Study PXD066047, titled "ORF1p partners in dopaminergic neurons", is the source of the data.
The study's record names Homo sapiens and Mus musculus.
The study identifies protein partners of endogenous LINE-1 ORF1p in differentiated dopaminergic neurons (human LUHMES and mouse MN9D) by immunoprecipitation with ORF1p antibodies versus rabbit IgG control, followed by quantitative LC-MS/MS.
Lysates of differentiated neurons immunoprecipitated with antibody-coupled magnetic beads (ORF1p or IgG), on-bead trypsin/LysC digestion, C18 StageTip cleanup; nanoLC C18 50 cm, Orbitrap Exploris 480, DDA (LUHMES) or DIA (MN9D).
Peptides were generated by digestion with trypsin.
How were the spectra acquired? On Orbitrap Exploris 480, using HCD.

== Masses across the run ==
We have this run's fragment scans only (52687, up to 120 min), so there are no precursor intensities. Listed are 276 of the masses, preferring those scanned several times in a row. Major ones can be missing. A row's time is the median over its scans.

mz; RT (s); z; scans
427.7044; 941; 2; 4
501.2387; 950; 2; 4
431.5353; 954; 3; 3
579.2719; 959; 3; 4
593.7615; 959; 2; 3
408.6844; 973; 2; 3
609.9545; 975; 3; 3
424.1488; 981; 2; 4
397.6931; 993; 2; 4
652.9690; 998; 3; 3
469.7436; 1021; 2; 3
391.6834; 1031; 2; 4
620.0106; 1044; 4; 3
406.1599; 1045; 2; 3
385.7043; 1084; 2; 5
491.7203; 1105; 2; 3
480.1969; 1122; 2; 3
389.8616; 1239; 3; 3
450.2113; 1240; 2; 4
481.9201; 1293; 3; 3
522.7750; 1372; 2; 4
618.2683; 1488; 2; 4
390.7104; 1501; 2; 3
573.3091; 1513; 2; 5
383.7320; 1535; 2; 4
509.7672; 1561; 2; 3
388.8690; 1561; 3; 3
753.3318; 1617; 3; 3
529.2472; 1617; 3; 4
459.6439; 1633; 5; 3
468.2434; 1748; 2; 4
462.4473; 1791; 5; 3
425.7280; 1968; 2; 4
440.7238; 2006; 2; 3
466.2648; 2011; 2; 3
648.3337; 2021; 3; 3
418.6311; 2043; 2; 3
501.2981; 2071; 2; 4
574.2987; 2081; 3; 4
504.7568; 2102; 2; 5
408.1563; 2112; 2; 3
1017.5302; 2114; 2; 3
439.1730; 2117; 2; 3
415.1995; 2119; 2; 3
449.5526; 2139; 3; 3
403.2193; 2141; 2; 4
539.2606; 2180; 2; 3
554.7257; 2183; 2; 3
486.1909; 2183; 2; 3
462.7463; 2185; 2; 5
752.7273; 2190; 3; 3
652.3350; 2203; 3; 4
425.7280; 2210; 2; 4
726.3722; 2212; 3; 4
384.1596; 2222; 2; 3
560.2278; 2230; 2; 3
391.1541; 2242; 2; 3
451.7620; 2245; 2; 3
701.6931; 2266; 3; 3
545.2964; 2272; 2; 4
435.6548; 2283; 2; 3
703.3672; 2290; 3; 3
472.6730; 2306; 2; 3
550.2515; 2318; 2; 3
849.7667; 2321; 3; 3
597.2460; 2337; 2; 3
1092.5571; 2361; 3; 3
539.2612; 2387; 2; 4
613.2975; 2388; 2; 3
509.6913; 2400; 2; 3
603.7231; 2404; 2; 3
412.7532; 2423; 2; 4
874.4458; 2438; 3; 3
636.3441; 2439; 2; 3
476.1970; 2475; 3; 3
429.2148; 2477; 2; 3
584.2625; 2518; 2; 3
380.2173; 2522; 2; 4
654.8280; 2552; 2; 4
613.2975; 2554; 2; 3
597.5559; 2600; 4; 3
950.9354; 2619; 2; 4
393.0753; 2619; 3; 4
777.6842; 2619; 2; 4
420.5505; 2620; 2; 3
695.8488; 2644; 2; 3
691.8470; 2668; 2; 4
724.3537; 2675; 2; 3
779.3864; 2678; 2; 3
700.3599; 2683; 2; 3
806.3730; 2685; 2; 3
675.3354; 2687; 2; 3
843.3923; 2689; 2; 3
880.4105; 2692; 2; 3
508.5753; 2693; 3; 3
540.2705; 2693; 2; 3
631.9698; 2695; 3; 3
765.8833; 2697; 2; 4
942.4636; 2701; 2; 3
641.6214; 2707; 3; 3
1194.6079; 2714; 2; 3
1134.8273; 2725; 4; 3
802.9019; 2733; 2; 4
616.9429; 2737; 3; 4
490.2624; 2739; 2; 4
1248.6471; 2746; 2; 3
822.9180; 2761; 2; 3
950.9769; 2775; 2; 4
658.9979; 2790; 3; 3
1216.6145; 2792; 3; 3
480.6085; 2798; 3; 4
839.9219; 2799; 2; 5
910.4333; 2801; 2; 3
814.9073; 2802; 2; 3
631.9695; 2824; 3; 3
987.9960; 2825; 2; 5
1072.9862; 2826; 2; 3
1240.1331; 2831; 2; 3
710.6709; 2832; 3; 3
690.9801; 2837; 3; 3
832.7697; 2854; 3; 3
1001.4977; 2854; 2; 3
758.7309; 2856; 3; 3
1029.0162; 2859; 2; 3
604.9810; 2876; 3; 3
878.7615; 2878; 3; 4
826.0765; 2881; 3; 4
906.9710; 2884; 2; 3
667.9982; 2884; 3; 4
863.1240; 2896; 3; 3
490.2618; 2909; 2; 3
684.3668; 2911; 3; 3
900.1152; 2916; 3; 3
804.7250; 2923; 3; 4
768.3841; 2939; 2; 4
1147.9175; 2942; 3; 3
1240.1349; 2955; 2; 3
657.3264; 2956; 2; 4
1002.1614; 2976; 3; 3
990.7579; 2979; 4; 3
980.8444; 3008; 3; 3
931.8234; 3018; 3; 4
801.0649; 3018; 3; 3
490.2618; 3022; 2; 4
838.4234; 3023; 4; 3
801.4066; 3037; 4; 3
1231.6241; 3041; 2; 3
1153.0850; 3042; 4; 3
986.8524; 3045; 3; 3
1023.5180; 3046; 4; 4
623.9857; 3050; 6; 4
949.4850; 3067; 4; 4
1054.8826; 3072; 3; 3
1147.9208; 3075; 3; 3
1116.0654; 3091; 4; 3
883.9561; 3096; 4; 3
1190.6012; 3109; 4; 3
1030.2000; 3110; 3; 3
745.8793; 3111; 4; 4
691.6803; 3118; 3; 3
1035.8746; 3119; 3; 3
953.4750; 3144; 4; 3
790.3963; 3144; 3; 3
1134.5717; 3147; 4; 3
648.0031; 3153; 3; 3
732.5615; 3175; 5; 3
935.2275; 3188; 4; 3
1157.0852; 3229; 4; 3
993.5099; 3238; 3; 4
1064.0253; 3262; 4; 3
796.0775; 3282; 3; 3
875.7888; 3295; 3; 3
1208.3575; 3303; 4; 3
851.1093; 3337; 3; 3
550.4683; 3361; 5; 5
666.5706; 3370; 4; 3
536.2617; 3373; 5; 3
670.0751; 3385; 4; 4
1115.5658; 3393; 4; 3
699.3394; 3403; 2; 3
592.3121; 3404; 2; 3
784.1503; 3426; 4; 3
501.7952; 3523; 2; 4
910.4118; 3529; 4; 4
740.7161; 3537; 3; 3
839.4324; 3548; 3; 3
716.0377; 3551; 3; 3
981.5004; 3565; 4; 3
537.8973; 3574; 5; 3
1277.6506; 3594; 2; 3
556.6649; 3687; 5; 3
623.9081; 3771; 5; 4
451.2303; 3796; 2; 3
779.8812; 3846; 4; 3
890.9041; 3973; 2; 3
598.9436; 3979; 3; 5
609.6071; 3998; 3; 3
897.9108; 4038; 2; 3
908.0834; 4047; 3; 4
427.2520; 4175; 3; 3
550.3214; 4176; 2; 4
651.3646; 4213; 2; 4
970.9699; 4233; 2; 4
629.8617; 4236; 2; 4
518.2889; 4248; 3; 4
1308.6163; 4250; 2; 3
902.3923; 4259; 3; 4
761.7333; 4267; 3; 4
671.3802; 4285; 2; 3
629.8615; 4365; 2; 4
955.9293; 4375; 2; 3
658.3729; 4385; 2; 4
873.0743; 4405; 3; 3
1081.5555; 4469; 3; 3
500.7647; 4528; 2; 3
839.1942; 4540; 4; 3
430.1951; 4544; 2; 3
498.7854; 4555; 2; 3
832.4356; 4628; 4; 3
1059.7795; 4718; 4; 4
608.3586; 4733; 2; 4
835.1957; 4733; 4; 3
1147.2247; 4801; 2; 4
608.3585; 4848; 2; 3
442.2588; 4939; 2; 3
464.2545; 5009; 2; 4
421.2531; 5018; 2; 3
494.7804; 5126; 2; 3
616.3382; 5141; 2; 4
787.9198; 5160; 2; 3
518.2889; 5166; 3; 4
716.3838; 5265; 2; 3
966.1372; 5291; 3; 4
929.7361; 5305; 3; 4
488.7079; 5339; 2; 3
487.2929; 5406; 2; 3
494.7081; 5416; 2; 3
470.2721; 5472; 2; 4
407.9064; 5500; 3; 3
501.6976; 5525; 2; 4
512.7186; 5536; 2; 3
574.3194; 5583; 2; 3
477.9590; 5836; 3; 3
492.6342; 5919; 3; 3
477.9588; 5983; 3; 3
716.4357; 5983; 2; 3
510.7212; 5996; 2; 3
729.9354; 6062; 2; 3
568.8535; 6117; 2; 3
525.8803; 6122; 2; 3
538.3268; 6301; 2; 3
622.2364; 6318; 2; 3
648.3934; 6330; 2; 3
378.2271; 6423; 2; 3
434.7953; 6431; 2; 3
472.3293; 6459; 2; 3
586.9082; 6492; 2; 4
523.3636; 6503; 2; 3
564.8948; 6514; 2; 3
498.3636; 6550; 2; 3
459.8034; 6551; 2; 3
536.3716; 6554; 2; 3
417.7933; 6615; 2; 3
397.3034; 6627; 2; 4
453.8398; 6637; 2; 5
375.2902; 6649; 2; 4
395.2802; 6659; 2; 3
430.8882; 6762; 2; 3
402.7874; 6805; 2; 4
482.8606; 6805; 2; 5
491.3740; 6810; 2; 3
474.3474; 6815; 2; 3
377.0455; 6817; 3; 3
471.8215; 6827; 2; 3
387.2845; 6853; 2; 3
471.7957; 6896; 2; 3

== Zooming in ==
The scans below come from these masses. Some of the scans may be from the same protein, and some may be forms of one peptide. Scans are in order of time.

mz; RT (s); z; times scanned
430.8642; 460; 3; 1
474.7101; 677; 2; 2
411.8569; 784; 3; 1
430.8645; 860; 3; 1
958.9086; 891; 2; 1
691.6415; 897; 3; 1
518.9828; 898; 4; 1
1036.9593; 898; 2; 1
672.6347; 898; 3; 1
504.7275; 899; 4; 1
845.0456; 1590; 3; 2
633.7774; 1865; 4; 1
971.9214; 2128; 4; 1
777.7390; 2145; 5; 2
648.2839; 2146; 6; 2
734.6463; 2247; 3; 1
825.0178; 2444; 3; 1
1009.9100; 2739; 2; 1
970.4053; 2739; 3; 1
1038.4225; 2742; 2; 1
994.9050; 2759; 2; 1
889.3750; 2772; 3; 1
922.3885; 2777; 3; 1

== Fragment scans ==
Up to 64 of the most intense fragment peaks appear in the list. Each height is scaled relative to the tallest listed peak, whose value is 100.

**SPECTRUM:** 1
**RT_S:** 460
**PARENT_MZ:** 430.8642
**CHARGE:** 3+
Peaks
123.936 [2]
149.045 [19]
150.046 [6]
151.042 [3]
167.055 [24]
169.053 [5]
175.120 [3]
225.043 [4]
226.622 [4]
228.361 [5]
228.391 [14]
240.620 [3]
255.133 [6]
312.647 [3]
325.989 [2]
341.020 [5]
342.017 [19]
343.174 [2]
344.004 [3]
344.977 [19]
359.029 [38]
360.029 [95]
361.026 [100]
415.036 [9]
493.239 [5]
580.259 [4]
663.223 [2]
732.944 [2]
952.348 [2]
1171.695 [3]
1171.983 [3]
Ion assignments:
175.120,y1
240.620,b4²⁺
312.647,b6²⁺
343.174,b3
493.239,y5
Candidates:
- GERHGSSSGSSSR (good, 90%)
Source protein: Hornerin (HRNR, Q86YZ3), a common contaminant

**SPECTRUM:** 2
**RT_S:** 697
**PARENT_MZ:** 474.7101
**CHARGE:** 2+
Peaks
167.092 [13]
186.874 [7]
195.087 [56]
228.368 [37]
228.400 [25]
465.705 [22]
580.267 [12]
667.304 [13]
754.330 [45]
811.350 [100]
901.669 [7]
Ion assignments:
167.092,a2
195.087,b2
465.705,parent-H2O²⁺
580.267,y6
667.304,y7
754.330,y8
811.350,y9
Candidates:
- HGSSSGSSSR (good, 90%)
Source protein: Hornerin (HRNR, Q86YZ3), a common contaminant

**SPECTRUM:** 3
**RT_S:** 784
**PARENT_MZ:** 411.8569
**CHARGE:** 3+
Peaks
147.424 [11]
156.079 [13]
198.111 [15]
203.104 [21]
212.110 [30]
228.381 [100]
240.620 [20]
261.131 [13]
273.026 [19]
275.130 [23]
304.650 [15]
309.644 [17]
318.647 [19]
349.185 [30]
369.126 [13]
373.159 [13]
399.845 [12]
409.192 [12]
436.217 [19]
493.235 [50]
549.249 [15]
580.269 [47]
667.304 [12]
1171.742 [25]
Ion assignments:
203.104,b3-H2O²⁺
212.110,b3²⁺
240.620,b4²⁺
275.130,b5-H2O²⁺
318.647,b6-H2O²⁺
349.185,y3
436.217,y4
493.235,y5
580.269,y6
667.304,y7
Candidates:
- ERHGSSSGSSSR (firm, 99%)
Source protein: Hornerin (HRNR, Q86YZ3), a common contaminant

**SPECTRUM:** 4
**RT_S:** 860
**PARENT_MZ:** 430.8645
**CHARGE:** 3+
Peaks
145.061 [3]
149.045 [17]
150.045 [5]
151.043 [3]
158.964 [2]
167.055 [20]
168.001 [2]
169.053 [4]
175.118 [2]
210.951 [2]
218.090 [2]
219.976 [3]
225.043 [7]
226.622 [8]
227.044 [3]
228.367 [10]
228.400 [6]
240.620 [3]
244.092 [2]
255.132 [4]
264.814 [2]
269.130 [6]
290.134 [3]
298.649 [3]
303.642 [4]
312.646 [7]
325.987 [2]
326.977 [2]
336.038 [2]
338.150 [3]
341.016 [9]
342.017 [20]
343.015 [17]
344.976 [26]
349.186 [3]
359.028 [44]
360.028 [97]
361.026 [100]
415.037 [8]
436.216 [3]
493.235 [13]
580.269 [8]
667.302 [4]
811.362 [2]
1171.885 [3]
The same precursor as scan 1, but 7 min later. The peaks in common include scan 1's b4²⁺, b6²⁺, y1 and y5.
Ion assignments:
175.118,y1
240.620,b4²⁺
269.130,b5²⁺
303.642,b6-H2O²⁺
312.646,b6²⁺
349.186,y3
436.216,y4
493.235,y5
580.269,y6
667.302,y7
811.362,y9
Candidates:
- GERHGSSSGSSSR (good, 90%)
Source protein: Hornerin (HRNR, Q86YZ3), a common contaminant

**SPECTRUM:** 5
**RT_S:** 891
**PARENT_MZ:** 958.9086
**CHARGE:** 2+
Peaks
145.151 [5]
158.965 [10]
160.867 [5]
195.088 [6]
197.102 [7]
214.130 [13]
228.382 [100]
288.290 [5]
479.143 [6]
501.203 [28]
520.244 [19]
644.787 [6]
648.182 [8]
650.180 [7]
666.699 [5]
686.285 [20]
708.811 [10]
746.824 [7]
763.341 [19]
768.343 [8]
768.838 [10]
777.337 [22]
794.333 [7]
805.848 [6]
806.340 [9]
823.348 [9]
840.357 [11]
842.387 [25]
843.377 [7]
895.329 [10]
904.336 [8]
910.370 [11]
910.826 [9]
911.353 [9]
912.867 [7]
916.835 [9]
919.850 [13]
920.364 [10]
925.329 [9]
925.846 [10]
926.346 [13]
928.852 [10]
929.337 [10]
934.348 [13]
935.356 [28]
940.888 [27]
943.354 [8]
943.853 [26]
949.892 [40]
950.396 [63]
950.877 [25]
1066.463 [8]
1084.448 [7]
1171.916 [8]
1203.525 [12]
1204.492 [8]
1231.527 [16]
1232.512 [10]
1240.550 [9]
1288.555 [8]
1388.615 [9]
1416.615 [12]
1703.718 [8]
Ion assignments:
197.102,b2-NH3
214.130,b2
501.203,y6
644.787,b14²⁺
686.285,y8
708.811,b15²⁺
768.343,b16-H2O²⁺
768.838,b16-NH3²⁺
777.337,b16²⁺
805.848,b17²⁺
823.348,y9
840.357,b18-H2O²⁺
910.370,y10
912.867,b20-NH3²⁺
949.892,parent-H2O²⁺
950.396,parent-NH3²⁺
1084.448,y12
1204.492,y13-NH3
1231.527,b13
1288.555,b14
1388.615,a15
1416.615,b15
1703.718,y19
Candidates:
- GRHGSGSGHSSSHGQHGSGSG (good, 90%)
Source protein: Hornerin (HRNR, Q86YZ3), a common contaminant

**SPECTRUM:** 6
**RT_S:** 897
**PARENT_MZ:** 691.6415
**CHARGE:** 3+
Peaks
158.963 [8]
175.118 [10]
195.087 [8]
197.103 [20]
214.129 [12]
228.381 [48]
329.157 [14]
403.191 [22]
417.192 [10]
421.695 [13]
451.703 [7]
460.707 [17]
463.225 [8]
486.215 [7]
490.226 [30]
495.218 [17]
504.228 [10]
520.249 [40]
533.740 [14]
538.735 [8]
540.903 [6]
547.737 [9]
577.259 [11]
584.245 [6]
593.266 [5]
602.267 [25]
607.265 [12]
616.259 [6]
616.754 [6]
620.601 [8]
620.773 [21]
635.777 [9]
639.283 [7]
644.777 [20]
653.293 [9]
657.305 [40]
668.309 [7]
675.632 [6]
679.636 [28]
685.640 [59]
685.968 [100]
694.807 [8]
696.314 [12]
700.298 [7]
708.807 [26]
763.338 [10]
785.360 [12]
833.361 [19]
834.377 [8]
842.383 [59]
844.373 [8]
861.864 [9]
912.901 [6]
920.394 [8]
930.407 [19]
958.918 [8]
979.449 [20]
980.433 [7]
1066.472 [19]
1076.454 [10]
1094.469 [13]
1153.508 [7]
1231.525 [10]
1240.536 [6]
Relative to scan 5, this peptide measures about 156.10 Da heavier. The peaks in common include scan 5's b2, b13, b14²⁺ and b15²⁺. Shifted by that mass: scan 5's y6 to 657.305 (y7 here), y8 to 842.383 (y9 here), y9 to 979.449 (y10 here), y10 to 1066.472 (y11 here), y12 to 1240.536 (y13 here).
Ion assignments:
175.118,y1
195.087,internal HG
197.103,b2-NH3
214.129,b2
329.157,y7²⁺
417.192,b9²⁺
421.695,y9²⁺
451.703,b10-H2O²⁺
460.707,b10²⁺
463.225,y5
490.226,y10²⁺
495.218,b11-H2O²⁺
504.228,b11²⁺
520.249,y6
533.740,y11²⁺
538.735,b12-H2O²⁺
547.737,b12²⁺
577.259,y12²⁺
607.265,b13-H2O²⁺
616.259,b13²⁺
620.601,y20³⁺
620.773,y13²⁺
635.777,b14-H2O²⁺
644.777,b14²⁺
657.305,y7
685.640,parent-H2O³⁺
685.968,parent-NH3³⁺
696.314,b8
700.298,b15-NH3²⁺
708.807,b15²⁺
785.360,y8
842.383,y9
861.864,y19²⁺
920.394,b10
979.449,y10
1066.472,y11
1076.454,b12-H2O
1094.469,b12
1153.508,y12
1231.525,b13
1240.536,y13
Candidates:
- GRHGSGSGHSSSHGQHGSGSGR (firm, 99%)
Source protein: Hornerin (HRNR, Q86YZ3), a common contaminant

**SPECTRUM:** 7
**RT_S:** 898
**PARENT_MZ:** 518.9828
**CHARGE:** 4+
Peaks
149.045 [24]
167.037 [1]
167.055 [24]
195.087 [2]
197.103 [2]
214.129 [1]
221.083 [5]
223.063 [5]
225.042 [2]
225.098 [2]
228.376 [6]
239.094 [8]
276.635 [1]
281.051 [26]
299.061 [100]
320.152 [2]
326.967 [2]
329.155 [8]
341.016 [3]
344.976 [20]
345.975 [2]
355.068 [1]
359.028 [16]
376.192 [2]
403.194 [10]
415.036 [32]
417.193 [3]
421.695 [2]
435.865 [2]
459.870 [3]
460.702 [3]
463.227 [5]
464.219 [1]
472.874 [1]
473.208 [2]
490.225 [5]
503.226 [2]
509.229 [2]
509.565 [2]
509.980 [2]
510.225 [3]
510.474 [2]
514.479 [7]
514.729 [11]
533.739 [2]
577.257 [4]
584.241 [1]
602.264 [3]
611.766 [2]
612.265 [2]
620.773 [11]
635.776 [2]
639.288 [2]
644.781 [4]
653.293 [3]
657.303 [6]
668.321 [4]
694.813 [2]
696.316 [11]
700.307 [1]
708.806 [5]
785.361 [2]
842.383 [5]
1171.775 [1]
Same neutral mass as scan 6, in a different charge state and at about the same time. Recurring here: that scan's y7²⁺, y8, y9, y9²⁺, y10²⁺, y11²⁺, y12²⁺ and y13²⁺.
Ion assignments:
197.103,b2-NH3
214.129,b2
276.635,b6²⁺
320.152,b7²⁺
329.155,y7²⁺
376.192,y4
417.193,b9²⁺
421.695,y9²⁺
459.870,y14³⁺
460.702,b10²⁺
463.227,y5
472.874,b15³⁺
473.208,b15³⁺ M+1
490.225,y10²⁺
514.479,parent-H2O⁴⁺
514.729,parent-NH3⁴⁺
533.739,y11²⁺
577.257,y12²⁺
611.766,y13-H2O²⁺
612.265,y13-NH3²⁺
620.773,y13²⁺
635.776,b14-H2O²⁺
639.288,b7
644.781,b14²⁺
657.303,y7
668.321,a8
696.316,b8
708.806,b15²⁺
785.361,y8
842.383,y9
Candidates:
- GRHGSGSGHSSSHGQHGSGSGR (firm, 99%)
Source protein: Hornerin (HRNR, Q86YZ3), a common contaminant

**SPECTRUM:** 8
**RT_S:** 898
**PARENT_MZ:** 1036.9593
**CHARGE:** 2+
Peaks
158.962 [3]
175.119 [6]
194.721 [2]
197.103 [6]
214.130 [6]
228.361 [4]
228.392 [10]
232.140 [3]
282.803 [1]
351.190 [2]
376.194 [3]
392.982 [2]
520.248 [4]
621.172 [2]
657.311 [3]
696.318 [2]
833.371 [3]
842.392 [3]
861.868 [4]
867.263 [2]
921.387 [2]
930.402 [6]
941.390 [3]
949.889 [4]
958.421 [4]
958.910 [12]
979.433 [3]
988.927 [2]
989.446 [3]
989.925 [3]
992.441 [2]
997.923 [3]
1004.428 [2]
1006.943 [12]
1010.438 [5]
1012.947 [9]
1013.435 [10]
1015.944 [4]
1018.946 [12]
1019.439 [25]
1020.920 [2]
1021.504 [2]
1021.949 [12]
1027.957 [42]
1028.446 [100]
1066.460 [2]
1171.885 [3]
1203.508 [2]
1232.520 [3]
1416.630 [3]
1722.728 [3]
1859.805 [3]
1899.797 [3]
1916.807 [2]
Same neutral mass as scan 6, at another charge and at about the same time. Shared peaks include scan 6's b8, y1, y6, y7, y9, y10, y11 and y19²⁺.
Ion assignments:
175.119,y1
197.103,b2-NH3
214.130,b2
232.140,y2
351.190,b3
376.194,y4
520.248,y6
657.311,y7
696.318,b8
833.371,b9
842.392,y9
861.868,y19²⁺
921.387,b20²⁺
930.402,y20²⁺
941.390,b21-NH3²⁺
949.889,b21²⁺
979.433,y10
989.446,b11-H2O
1027.957,parent-H2O²⁺
1028.446,parent-NH3²⁺
1066.460,y11
1416.630,b15
1722.728,y19
1859.805,y20
Candidates:
- GRHGSGSGHSSSHGQHGSGSGR (firm, 99%)
Source protein: Hornerin (HRNR, Q86YZ3), a common contaminant

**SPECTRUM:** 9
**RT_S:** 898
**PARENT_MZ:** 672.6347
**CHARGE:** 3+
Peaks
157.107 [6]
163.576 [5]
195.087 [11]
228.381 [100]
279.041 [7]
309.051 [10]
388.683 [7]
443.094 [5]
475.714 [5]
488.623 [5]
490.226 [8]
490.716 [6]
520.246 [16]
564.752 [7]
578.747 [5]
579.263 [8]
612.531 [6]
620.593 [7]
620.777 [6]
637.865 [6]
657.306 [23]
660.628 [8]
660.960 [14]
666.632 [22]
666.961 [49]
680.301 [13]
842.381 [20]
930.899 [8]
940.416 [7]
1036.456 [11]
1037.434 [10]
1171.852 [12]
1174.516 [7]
Against scan 7, this peptide measures about 57.02 Da lighter. Shared peaks include that scan's y7, y9, y10²⁺ and y13²⁺. Shifted by that mass, divided by the ion's charge: that scan's b9²⁺ to 388.683 (b8²⁺ here), b15²⁺ to 680.301 (b14²⁺ here).
Ion assignments:
157.107,y1-H2O
195.087,internal HG
388.683,b8²⁺
475.714,b10²⁺
490.226,y10²⁺
520.246,y6
578.747,b12-H2O²⁺
620.777,y13²⁺
657.306,y7
666.632,parent-H2O³⁺
666.961,parent-NH3³⁺
680.301,b14²⁺
842.381,y9
1037.434,b11
1174.516,b12
Candidates:
- RHGSGSGHSSSHGQHGSGSGR (good, 90%)
Source protein: Hornerin (HRNR, Q86YZ3), a common contaminant

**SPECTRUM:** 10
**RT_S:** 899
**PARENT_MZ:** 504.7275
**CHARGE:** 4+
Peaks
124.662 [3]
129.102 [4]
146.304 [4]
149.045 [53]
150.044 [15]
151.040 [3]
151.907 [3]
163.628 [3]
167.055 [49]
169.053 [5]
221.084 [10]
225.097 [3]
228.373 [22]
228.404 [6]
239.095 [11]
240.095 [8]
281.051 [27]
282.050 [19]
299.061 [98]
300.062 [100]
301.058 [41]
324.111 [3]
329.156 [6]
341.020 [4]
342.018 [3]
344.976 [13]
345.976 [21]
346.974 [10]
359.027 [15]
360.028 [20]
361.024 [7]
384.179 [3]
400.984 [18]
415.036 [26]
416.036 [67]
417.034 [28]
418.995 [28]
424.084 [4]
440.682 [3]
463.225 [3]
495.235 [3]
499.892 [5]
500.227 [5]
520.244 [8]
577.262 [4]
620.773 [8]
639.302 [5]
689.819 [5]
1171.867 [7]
Relative to scan 7, the neutral mass is about 57.02 Da lighter. Recurring here: scan 7's y5, y7²⁺, y12²⁺ and y13²⁺. Shifted by that mass: that scan's b8 to 639.302 (b7 here).
Ion assignments:
329.156,y7²⁺
384.179,y8-H2O²⁺
463.225,y5
495.235,b5
500.227,parent-H2O⁴⁺
520.244,y6
577.262,y12²⁺
620.773,y13²⁺
639.302,b7
Candidates:
- RHGSGSGHSSSHGQHGSGSGR (good, 90%)
Source protein: Hornerin (HRNR, Q86YZ3), a common contaminant

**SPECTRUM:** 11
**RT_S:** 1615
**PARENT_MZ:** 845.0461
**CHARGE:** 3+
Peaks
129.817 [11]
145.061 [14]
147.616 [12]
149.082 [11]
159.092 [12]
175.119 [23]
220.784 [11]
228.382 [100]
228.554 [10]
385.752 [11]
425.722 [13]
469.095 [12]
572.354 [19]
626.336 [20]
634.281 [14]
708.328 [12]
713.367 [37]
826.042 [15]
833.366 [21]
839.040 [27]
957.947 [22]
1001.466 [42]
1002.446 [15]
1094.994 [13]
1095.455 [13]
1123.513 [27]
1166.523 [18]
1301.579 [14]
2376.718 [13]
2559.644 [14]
Ion assignments:
145.061,b2
159.092,immonium W
175.119,y1
425.722,y8²⁺
626.336,y6
713.367,y7
826.042,y25³⁺
839.040,parent-H2O³⁺
957.947,y19²⁺
1001.466,y20²⁺
1166.523,y23²⁺
Candidates:
- GSGSGWSSSRGPYESGSGHSSGLGHR (good, 90%)
Source protein: Hornerin (HRNR, Q86YZ3), a common contaminant

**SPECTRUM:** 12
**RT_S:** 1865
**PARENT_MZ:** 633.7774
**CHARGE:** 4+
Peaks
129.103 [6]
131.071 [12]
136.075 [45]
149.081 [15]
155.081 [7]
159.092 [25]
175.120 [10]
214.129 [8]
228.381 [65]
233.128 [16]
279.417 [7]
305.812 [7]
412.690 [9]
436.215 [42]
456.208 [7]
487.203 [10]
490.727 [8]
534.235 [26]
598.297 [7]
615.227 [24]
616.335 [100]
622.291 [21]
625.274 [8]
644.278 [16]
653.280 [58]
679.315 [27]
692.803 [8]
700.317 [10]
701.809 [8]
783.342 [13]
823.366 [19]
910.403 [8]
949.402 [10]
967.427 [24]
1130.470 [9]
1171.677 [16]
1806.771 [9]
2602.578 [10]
Ion assignments:
136.075,immonium Y
155.081,internal GP
159.092,immonium W
175.120,y1
214.129,b2
412.690,b9²⁺
436.215,y4
456.208,b10²⁺
490.727,b11-H2O²⁺
534.235,b12-H2O²⁺
622.291,y5
644.278,b14-H2O²⁺
653.280,b14²⁺
679.315,y6
692.803,b15-H2O²⁺
701.809,b15²⁺
783.342,b16²⁺
823.366,y8
910.403,y9
949.402,y10-H2O
967.427,y10
1130.470,y11
Candidates:
- GRHGSGSGQSSSYGPYGSGSGWSSSR (good, 90%)
Source protein: Hornerin (HRNR, Q86YZ3), a common contaminant

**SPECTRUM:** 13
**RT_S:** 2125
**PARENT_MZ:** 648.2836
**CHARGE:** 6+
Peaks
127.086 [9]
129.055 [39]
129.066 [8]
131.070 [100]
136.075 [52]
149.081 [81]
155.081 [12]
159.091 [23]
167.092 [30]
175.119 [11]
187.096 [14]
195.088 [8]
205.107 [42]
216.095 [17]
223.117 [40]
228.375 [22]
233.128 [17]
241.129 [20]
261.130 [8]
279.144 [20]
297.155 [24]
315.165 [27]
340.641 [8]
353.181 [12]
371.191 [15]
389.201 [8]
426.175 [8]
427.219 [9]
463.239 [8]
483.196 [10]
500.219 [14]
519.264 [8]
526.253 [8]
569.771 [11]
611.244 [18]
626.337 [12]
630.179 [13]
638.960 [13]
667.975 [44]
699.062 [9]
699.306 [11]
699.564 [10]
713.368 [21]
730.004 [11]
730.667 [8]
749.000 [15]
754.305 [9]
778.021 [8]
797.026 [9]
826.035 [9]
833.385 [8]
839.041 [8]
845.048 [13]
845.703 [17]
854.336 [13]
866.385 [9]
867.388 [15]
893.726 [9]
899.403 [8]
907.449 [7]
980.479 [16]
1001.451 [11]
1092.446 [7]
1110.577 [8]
Against scan 11, the neutral mass is about 1351.54 Da heavier. Shared peaks include scan 11's y1, y6, y7, y20²⁺ and y25³⁺.
Ion assignments:
136.075,immonium Y
159.091,immonium W
167.092,a2
175.119,y1
195.088,b2
233.128,y4-NH3²⁺
315.165,internal SGLG
340.641,b8-H2O²⁺
426.175,b5
483.196,b6
526.253,y11²⁺
569.771,y12²⁺
611.244,b7
626.337,y6
638.960,y19³⁺
667.975,y20³⁺
713.368,y7
730.004,y21³⁺
749.000,y22³⁺
778.021,y23³⁺
797.026,y24³⁺
826.035,y25³⁺
833.385,y8-NH3
845.048,y26³⁺
854.336,b10-H2O
899.403,y27³⁺
907.449,y9
1001.451,y20²⁺
1092.446,b12
Candidates:
- HGSGSGQSSSYGPYGSGSGWSSSRGPYESGSGHSSGLGHR (firm, 99%)
Source protein: Hornerin (HRNR, Q86YZ3), a common contaminant

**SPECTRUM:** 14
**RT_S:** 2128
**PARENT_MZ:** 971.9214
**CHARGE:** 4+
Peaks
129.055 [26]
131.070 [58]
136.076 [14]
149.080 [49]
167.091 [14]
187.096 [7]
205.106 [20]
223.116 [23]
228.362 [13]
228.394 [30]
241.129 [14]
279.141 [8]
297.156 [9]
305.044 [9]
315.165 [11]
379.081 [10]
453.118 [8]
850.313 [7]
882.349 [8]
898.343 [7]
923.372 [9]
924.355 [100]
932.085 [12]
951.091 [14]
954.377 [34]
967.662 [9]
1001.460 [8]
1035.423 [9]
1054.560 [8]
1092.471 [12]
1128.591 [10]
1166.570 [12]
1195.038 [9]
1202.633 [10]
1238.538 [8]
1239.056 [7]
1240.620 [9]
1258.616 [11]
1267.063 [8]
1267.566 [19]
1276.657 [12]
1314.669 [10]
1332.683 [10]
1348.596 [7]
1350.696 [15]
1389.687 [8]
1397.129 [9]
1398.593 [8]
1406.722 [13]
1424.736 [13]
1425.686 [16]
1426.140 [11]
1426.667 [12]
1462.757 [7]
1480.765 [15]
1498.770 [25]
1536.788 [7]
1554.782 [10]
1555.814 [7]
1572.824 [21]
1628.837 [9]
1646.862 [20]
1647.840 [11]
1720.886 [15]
Ion assignments:
136.076,immonium Y
167.091,a2
967.662,parent-NH3⁴⁺
1001.460,y20²⁺
1035.423,b11
1195.038,y24²⁺
1238.538,y25²⁺
1267.063,y26²⁺
1267.566,y13
1348.596,y27²⁺
1397.129,y28²⁺
Candidates:
- HGSGSGQSSSYGPYGSGSGWSSSRGPYESGSGHSSGLGHR (tentative, 60%)
Source protein: Hornerin (HRNR, Q86YZ3), a common contaminant, if the peptide is right

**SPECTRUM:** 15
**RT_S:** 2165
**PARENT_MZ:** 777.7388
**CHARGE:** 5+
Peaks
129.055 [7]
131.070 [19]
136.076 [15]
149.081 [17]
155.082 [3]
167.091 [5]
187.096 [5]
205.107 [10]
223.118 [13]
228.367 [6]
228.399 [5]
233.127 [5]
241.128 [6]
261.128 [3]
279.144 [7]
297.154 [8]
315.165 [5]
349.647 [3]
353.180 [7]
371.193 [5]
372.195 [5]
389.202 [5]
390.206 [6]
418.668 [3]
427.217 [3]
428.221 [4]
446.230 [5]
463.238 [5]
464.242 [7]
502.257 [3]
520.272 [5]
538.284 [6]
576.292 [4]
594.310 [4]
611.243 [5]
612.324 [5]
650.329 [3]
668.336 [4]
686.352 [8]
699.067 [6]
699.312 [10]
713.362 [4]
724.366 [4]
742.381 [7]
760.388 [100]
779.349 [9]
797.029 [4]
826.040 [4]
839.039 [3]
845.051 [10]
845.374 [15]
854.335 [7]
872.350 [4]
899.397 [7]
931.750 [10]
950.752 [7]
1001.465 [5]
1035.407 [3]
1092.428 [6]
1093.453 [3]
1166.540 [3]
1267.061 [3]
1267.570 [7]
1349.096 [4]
The same neutral mass as scan 13, at another charge. Recurring here: that scan's b7, b12, y7, y20²⁺, y24³⁺, y25³⁺, y26³⁺ and y27³⁺.
Ion assignments:
136.076,immonium Y
167.091,a2
315.165,internal SGLG
349.647,b8²⁺
611.243,b7
713.362,y7
797.029,y24³⁺
826.040,y25³⁺
845.051,y26³⁺
854.335,b10-H2O
872.350,b10
899.397,y27³⁺
931.750,y28³⁺
950.752,y29³⁺
1001.465,y20²⁺
1035.407,b11
1092.428,b12
1166.540,y23²⁺
1267.061,y26²⁺
1267.570,y13
Candidates:
- HGSGSGQSSSYGPYGSGSGWSSSRGPYESGSGHSSGLGHR (good, 90%)
Source protein: Hornerin (HRNR, Q86YZ3), a common contaminant

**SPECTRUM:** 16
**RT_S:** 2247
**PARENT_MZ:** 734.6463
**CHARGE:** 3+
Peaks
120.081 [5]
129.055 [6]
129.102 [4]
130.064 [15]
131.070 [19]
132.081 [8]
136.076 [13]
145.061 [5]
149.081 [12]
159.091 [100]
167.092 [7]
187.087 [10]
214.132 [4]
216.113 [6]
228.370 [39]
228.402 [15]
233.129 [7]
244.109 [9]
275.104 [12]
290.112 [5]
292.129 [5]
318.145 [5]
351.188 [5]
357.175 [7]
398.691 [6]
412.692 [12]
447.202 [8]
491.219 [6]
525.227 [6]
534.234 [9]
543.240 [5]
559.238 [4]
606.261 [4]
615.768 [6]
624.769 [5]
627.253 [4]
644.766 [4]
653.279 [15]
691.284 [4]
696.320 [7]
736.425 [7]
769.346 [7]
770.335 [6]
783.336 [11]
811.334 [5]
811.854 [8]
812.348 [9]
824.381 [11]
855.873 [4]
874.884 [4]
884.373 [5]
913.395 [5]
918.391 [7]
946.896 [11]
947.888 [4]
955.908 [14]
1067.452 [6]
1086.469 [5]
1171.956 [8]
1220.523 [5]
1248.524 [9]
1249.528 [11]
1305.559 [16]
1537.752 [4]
Relative to scan 12, this peptide measures about 330.16 Da lighter. The peaks in common include scan 12's b2, b9²⁺, b14²⁺ and b16²⁺. Moved by the same mass: that scan's y5 to 292.129 (y2 here).
Ion assignments:
136.076,immonium Y
145.061,internal GS
159.091,immonium W
167.092,b3-H2O²⁺
214.132,b2
216.113,internal GW-CO
244.109,internal GW
292.129,y2
318.145,internal YGP
351.188,b3
412.692,b9²⁺
447.202,b10-H2O²⁺
491.219,b11-NH3²⁺
534.234,b12-H2O²⁺
543.240,b12²⁺
615.768,b13-H2O²⁺
624.769,b13²⁺
644.766,b14-NH3²⁺
653.279,b14²⁺
696.320,b8
783.336,b16²⁺
811.854,b17²⁺
812.348,b17²⁺ M+1
824.381,b9
874.884,b19-H2O²⁺
918.391,b20-H2O²⁺
946.896,b21-H2O²⁺
955.908,b21²⁺
1067.452,b12-H2O
1248.524,b13
1249.528,b13 M+1
1305.559,b14
Candidates:
- GRHGSGSGQSSSYGPYGSGSGWS (good, 90%)
Source protein: Hornerin (HRNR, Q86YZ3), a common contaminant

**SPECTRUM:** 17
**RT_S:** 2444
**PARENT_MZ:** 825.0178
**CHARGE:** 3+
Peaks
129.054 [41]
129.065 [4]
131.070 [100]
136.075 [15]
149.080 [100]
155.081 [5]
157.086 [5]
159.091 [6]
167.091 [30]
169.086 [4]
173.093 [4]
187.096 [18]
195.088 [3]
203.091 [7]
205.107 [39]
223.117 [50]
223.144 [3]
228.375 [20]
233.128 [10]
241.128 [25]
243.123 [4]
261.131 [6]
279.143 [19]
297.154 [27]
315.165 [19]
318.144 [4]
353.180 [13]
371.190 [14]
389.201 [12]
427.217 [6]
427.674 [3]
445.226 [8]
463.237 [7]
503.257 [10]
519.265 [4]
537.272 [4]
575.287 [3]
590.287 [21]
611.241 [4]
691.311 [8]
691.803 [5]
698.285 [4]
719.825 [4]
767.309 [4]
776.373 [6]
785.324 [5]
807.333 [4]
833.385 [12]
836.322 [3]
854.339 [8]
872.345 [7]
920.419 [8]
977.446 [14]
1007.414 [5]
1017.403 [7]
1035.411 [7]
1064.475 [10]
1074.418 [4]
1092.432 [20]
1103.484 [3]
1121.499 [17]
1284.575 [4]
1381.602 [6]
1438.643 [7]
Compared with scan 15, this peptide measures about 1411.63 Da lighter. Recurring here: that scan's b7, b10, b11 and b12.
Ion assignments:
136.075,immonium Y
155.081,y2-H2O
159.091,immonium W
167.091,a2
173.093,y2
195.088,b2
243.123,y5-H2O²⁺
318.144,internal YGP
427.674,b10-H2O²⁺
503.257,y5
590.287,y6
611.241,b7
691.311,y14²⁺
698.285,b8
719.825,y15²⁺
767.309,b9-H2O
776.373,y7
785.324,b9
833.385,y8
854.339,b10-H2O
872.345,b10
920.419,y9
977.446,y10
1007.414,a11
1017.403,b11-H2O
1035.411,b11
1064.475,y11
1074.418,b12-H2O
1092.432,b12
1103.484,y12-H2O
1121.499,y12
1284.575,y13
1381.602,y14
1438.643,y15
Candidates:
- HGSGSGQSSSYGPYGSGSGWSSSRGP (firm, 99%)
Source protein: Hornerin (HRNR, Q86YZ3), a common contaminant

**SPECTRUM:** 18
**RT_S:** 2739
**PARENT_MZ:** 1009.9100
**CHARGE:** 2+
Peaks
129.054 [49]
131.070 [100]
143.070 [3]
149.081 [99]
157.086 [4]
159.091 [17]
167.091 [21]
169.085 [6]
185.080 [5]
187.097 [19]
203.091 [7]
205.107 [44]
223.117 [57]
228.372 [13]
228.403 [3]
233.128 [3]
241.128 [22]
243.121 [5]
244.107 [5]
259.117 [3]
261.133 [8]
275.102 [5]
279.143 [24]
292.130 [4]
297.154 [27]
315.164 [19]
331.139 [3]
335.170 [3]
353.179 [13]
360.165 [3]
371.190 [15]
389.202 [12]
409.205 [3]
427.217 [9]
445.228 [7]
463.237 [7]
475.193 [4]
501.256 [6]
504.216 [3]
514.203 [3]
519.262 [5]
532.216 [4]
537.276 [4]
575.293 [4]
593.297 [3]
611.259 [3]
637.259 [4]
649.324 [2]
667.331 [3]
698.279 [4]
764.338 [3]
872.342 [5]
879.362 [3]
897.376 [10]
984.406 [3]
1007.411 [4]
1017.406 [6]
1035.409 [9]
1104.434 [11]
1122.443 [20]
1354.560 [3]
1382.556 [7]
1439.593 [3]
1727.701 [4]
Ion assignments:
159.091,immonium W
167.091,a2
292.130,y2
331.139,y3-H2O
475.193,y5-H2O
611.259,b7
637.259,y7
698.279,b8
872.342,b10
879.362,y9-H2O
897.376,y9
984.406,y10
1017.406,b11-H2O
1035.409,b11
1104.434,b12-H2O
1122.443,b12
1354.560,a14
1382.556,b14
1439.593,b15
1727.701,b19
Candidates:
- HGSGSGQSSSYSPYGSGSGWS (good, 90%)
Source protein: Hornerin (HRNR, Q86YZ3), a common contaminant

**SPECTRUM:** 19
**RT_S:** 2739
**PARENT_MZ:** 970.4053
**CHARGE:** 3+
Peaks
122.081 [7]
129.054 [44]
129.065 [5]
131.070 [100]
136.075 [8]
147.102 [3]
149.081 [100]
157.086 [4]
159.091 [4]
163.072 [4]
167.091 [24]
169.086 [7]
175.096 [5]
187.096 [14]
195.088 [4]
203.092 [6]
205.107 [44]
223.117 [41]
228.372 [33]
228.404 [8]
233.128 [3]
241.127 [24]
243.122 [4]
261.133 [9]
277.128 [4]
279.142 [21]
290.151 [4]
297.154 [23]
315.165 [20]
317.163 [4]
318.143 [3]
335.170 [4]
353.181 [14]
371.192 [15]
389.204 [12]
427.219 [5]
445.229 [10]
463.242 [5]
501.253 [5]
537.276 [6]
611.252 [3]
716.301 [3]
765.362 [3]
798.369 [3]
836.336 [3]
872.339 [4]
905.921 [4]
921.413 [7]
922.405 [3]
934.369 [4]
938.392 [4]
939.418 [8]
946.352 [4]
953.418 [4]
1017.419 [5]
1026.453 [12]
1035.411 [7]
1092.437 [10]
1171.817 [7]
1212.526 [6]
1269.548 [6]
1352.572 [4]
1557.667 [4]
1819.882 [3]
Compared with scan 17, the neutral mass is about 436.16 Da heavier. The peaks in common include that scan's b2, b7, b10, b11 and b12. Shifted by that mass: that scan's y5 to 939.418 (y9 here), y6 to 1026.453 (y10 here), y7 to 1212.526 (y11 here), y8 to 1269.548 (y12 here), y12 to 1557.667 (y16 here).
Ion assignments:
136.075,immonium Y
159.091,immonium W
163.072,y2
167.091,a2
195.088,b2
611.252,b7
765.362,y7
872.339,b10
921.413,y9-H2O
922.405,y9-NH3
939.418,y9
1017.419,b11-H2O
1026.453,y10
1035.411,b11
1092.437,b12
1212.526,y11
1269.548,y12
1352.572,b14
1557.667,y16
Candidates:
- HGSGSGQSSSYGPYGSGSGWSSSRGPYESG (good, 90%)
Source protein: Hornerin (HRNR, Q86YZ3), a common contaminant

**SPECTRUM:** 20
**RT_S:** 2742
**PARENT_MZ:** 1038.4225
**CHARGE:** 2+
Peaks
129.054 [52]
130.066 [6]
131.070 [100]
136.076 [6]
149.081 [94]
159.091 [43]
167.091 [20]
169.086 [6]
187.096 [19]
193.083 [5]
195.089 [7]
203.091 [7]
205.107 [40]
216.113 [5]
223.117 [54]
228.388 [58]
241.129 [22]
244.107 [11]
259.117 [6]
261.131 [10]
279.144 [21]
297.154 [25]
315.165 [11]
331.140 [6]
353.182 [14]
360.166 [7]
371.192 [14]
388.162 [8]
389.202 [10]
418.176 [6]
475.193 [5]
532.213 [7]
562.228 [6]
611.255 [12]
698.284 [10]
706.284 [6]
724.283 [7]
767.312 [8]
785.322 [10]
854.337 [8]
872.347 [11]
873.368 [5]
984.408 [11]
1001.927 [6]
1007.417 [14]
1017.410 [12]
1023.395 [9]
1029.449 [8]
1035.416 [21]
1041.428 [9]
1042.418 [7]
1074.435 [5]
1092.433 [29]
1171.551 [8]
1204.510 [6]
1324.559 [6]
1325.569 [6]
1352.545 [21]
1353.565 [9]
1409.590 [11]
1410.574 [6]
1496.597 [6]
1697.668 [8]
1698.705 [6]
Compared with scan 17, this peptide measures about 397.20 Da lighter. Recurring here: scan 17's b2, b7, b8, b9, b10, b11 and b12. Shifted by that mass: that scan's y6 to 193.083 (y2 here), y12 to 724.283 (y8 here), y14 to 984.408 (y10 here), y15 to 1041.428 (y11 here).
Ion assignments:
136.076,immonium Y
159.091,immonium W
167.091,a2
193.083,y2
195.089,b2
331.140,internal SGW
388.162,internal GSGW
418.176,y4-H2O
562.228,y6-H2O
611.255,b7
698.284,b8
706.284,y8-H2O
724.283,y8
767.312,b9-H2O
785.322,b9
854.337,b10-H2O
872.347,b10
984.408,y10
1007.417,a11
1017.410,b11-H2O
1035.416,b11
1041.428,y11
1074.435,b12-H2O
1092.433,b12
1204.510,y12
1324.559,a14
1325.569,a14 M+1
1352.545,b14
1409.590,b15
1496.597,b16
1697.668,b19
Candidates:
- HGSGSGQSSSYGPYGSGSGWSS (firm, 99%)
Source protein: Hornerin (HRNR, Q86YZ3), a common contaminant

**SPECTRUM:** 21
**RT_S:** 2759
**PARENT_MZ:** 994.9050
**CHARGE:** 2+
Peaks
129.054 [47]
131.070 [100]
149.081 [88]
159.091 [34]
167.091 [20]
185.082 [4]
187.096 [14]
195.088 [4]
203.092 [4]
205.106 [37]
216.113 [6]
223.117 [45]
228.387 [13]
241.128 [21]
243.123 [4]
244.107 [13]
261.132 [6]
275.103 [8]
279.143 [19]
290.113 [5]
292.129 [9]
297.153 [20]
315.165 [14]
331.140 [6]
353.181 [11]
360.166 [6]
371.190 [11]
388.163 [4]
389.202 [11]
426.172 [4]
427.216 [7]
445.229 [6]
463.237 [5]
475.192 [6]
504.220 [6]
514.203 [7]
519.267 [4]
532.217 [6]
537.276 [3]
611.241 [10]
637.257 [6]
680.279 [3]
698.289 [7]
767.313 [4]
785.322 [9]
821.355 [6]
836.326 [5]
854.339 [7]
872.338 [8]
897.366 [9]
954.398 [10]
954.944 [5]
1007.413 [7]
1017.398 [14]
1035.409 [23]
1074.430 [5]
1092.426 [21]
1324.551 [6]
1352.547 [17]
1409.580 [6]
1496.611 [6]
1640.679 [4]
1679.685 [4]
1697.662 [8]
Relative to scan 20, this peptide measures about 87.03 Da lighter. Recurring here: scan 20's b9, b10, b11, b12, b14, b15, b16 and b19. Shifted by that mass: scan 20's y8 to 637.257 (y7 here), y10 to 897.366 (y9 here), y11 to 954.398 (y10 here).
Ion assignments:
159.091,immonium W
167.091,a2
195.088,b2
292.129,y2
331.140,y3-H2O
388.163,internal GSGW
426.172,b5
475.192,y5-H2O
611.241,b7
637.257,y7
680.279,b8-H2O
698.289,b8
767.313,b9-H2O
785.322,b9
854.339,b10-H2O
872.338,b10
897.366,y9
954.398,y10
1007.413,a11
1017.398,b11-H2O
1035.409,b11
1074.430,b12-H2O
1092.426,b12
1324.551,a14
1352.547,b14
1409.580,b15
1496.611,b16
1640.679,b18
1679.685,b19-H2O
1697.662,b19
Candidates:
- HGSGSGQSSSYGPYGSGSGWS (firm, 99%)
Source protein: Hornerin (HRNR, Q86YZ3), a common contaminant

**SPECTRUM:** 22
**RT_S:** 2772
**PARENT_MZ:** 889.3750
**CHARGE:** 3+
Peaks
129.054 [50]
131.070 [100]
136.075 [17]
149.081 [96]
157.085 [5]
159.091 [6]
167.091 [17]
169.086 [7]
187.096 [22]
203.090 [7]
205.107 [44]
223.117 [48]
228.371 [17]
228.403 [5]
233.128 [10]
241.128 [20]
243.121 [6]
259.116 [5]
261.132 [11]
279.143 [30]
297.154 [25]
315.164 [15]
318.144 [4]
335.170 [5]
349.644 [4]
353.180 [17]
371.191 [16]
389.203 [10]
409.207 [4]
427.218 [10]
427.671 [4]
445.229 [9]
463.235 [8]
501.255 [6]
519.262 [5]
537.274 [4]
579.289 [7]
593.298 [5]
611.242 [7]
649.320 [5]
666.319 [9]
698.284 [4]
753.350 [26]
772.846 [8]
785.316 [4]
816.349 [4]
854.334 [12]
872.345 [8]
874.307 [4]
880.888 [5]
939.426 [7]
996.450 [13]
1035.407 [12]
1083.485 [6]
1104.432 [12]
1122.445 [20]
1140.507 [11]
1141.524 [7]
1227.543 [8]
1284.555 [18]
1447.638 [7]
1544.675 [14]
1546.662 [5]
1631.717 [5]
Compared with scan 18, the neutral mass is about 647.30 Da heavier. The peaks in common include that scan's b8, b10, b11 and b12. Moved by the same mass: that scan's y2 to 939.426 (y8 here), y7 to 1284.555 (y13 here), y9 to 1544.675 (y15 here), y10 to 1631.717 (y16 here).
Ion assignments:
136.075,immonium Y
159.091,immonium W
167.091,a2
318.144,y3-H2O
349.644,b8²⁺
427.671,b10-H2O²⁺
579.289,y5
611.242,b7
666.319,y6
698.284,b8
753.350,y7
772.846,y15²⁺
785.316,b9
816.349,y16²⁺
854.334,b10-H2O
872.345,b10
939.426,y8
996.450,y9
1035.407,b11
1083.485,y10
1104.432,b12-H2O
1122.445,b12
1140.507,y11
1227.543,y12
1284.555,y13
1447.638,y14
1544.675,y15
1631.717,y16
Candidates:
- HGSGSGQSSSYSPYGSGSGWSSSRGPY (firm, 99%)
Source protein: Hornerin (HRNR, Q86YZ3), a common contaminant

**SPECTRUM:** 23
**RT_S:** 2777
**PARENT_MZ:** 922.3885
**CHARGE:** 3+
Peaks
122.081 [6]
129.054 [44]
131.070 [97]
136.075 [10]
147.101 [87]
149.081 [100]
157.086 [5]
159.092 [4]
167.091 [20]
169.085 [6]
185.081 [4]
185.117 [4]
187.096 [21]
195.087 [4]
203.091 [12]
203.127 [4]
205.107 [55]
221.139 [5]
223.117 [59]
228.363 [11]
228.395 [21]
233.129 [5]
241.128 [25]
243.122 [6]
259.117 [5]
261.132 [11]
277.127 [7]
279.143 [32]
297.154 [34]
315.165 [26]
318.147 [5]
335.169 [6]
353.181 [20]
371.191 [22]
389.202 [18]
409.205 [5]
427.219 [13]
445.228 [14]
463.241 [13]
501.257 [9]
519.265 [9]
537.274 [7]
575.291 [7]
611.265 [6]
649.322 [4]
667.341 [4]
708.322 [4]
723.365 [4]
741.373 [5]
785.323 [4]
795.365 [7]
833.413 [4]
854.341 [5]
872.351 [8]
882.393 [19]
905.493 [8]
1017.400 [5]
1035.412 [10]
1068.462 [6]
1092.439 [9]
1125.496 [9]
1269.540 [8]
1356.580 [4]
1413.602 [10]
Compared with scan 19, this peptide measures about 144.05 Da lighter. Shared peaks include scan 19's b2, b10, b11 and b12. Moved by the same mass: scan 19's y9 to 795.365 (y7 here), y10 to 882.393 (y8 here), y11 to 1068.462 (y9 here), y12 to 1125.496 (y10 here), y16 to 1413.602 (y14 here).
Ion assignments:
136.075,immonium Y
159.092,immonium W
167.091,a2
195.087,b2
708.322,y6
785.323,b9
795.365,y7
854.341,b10-H2O
872.351,b10
882.393,y8
1017.400,b11-H2O
1035.412,b11
1068.462,y9
1092.439,b12
1125.496,y10
1269.540,y12
1356.580,y13
1413.602,y14
Candidates:
- HGSGSGQSSSYGPYGSGSGWSSSRGPYE (firm, 99%)
Source protein: Hornerin (HRNR, Q86YZ3), a common contaminant

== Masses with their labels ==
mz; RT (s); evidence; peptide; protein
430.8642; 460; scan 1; GERHGSSSGSSSR; HRNR, a contaminant
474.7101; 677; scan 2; HGSSSGSSSR; HRNR, a contaminant
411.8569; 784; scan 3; ERHGSSSGSSSR; HRNR, a contaminant
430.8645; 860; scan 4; GERHGSSSGSSSR; HRNR, a contaminant
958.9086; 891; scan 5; GRHGSGSGHSSSHGQHGSGSG; HRNR, a contaminant
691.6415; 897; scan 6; GRHGSGSGHSSSHGQHGSGSGR; HRNR, a contaminant
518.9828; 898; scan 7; GRHGSGSGHSSSHGQHGSGSGR; HRNR, a contaminant
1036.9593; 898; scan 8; GRHGSGSGHSSSHGQHGSGSGR; HRNR, a contaminant
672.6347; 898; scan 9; RHGSGSGHSSSHGQHGSGSGR; HRNR, a contaminant
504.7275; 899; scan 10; RHGSGSGHSSSHGQHGSGSGR; HRNR, a contaminant
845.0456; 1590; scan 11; GSGSGWSSSRGPYESGSGHSSGLGHR; HRNR, a contaminant
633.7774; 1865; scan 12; GRHGSGSGQSSSYGPYGSGSGWSSSR; HRNR, a contaminant
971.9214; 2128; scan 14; HGSGSGQSSSYGPYGSGSGWSSSRGPYESGSGHSSGLGHR (uncertain); HRNR, a contaminant, if the peptide is right
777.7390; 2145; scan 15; HGSGSGQSSSYGPYGSGSGWSSSRGPYESGSGHSSGLGHR; HRNR, a contaminant
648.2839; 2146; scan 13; HGSGSGQSSSYGPYGSGSGWSSSRGPYESGSGHSSGLGHR; HRNR, a contaminant
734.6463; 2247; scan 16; GRHGSGSGQSSSYGPYGSGSGWS; HRNR, a contaminant
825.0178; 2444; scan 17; HGSGSGQSSSYGPYGSGSGWSSSRGP; HRNR, a contaminant
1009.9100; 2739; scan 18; HGSGSGQSSSYSPYGSGSGWS; HRNR, a contaminant
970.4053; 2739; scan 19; HGSGSGQSSSYGPYGSGSGWSSSRGPYESG; HRNR, a contaminant
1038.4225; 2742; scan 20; HGSGSGQSSSYGPYGSGSGWSS; HRNR, a contaminant
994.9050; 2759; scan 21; HGSGSGQSSSYGPYGSGSGWS; HRNR, a contaminant
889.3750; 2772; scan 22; HGSGSGQSSSYSPYGSGSGWSSSRGPY; HRNR, a contaminant
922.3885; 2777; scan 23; HGSGSGQSSSYGPYGSGSGWSSSRGPYE; HRNR, a contaminant

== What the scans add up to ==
- Scans 1, 2, 3, 4, 5, 6, 7, 8, 9, 10, 11, 12, 13, 15, 16, 17, 18, 19, 20, 21, 22 and 23: 17 peptides of Hornerin (HRNR, Q86YZ3), a common contaminant. These scans cover residues 1484-1510, 1952-1993, 2146-2158 and 2186-2207 of its 2850 residues. Scan 14 may belong here too.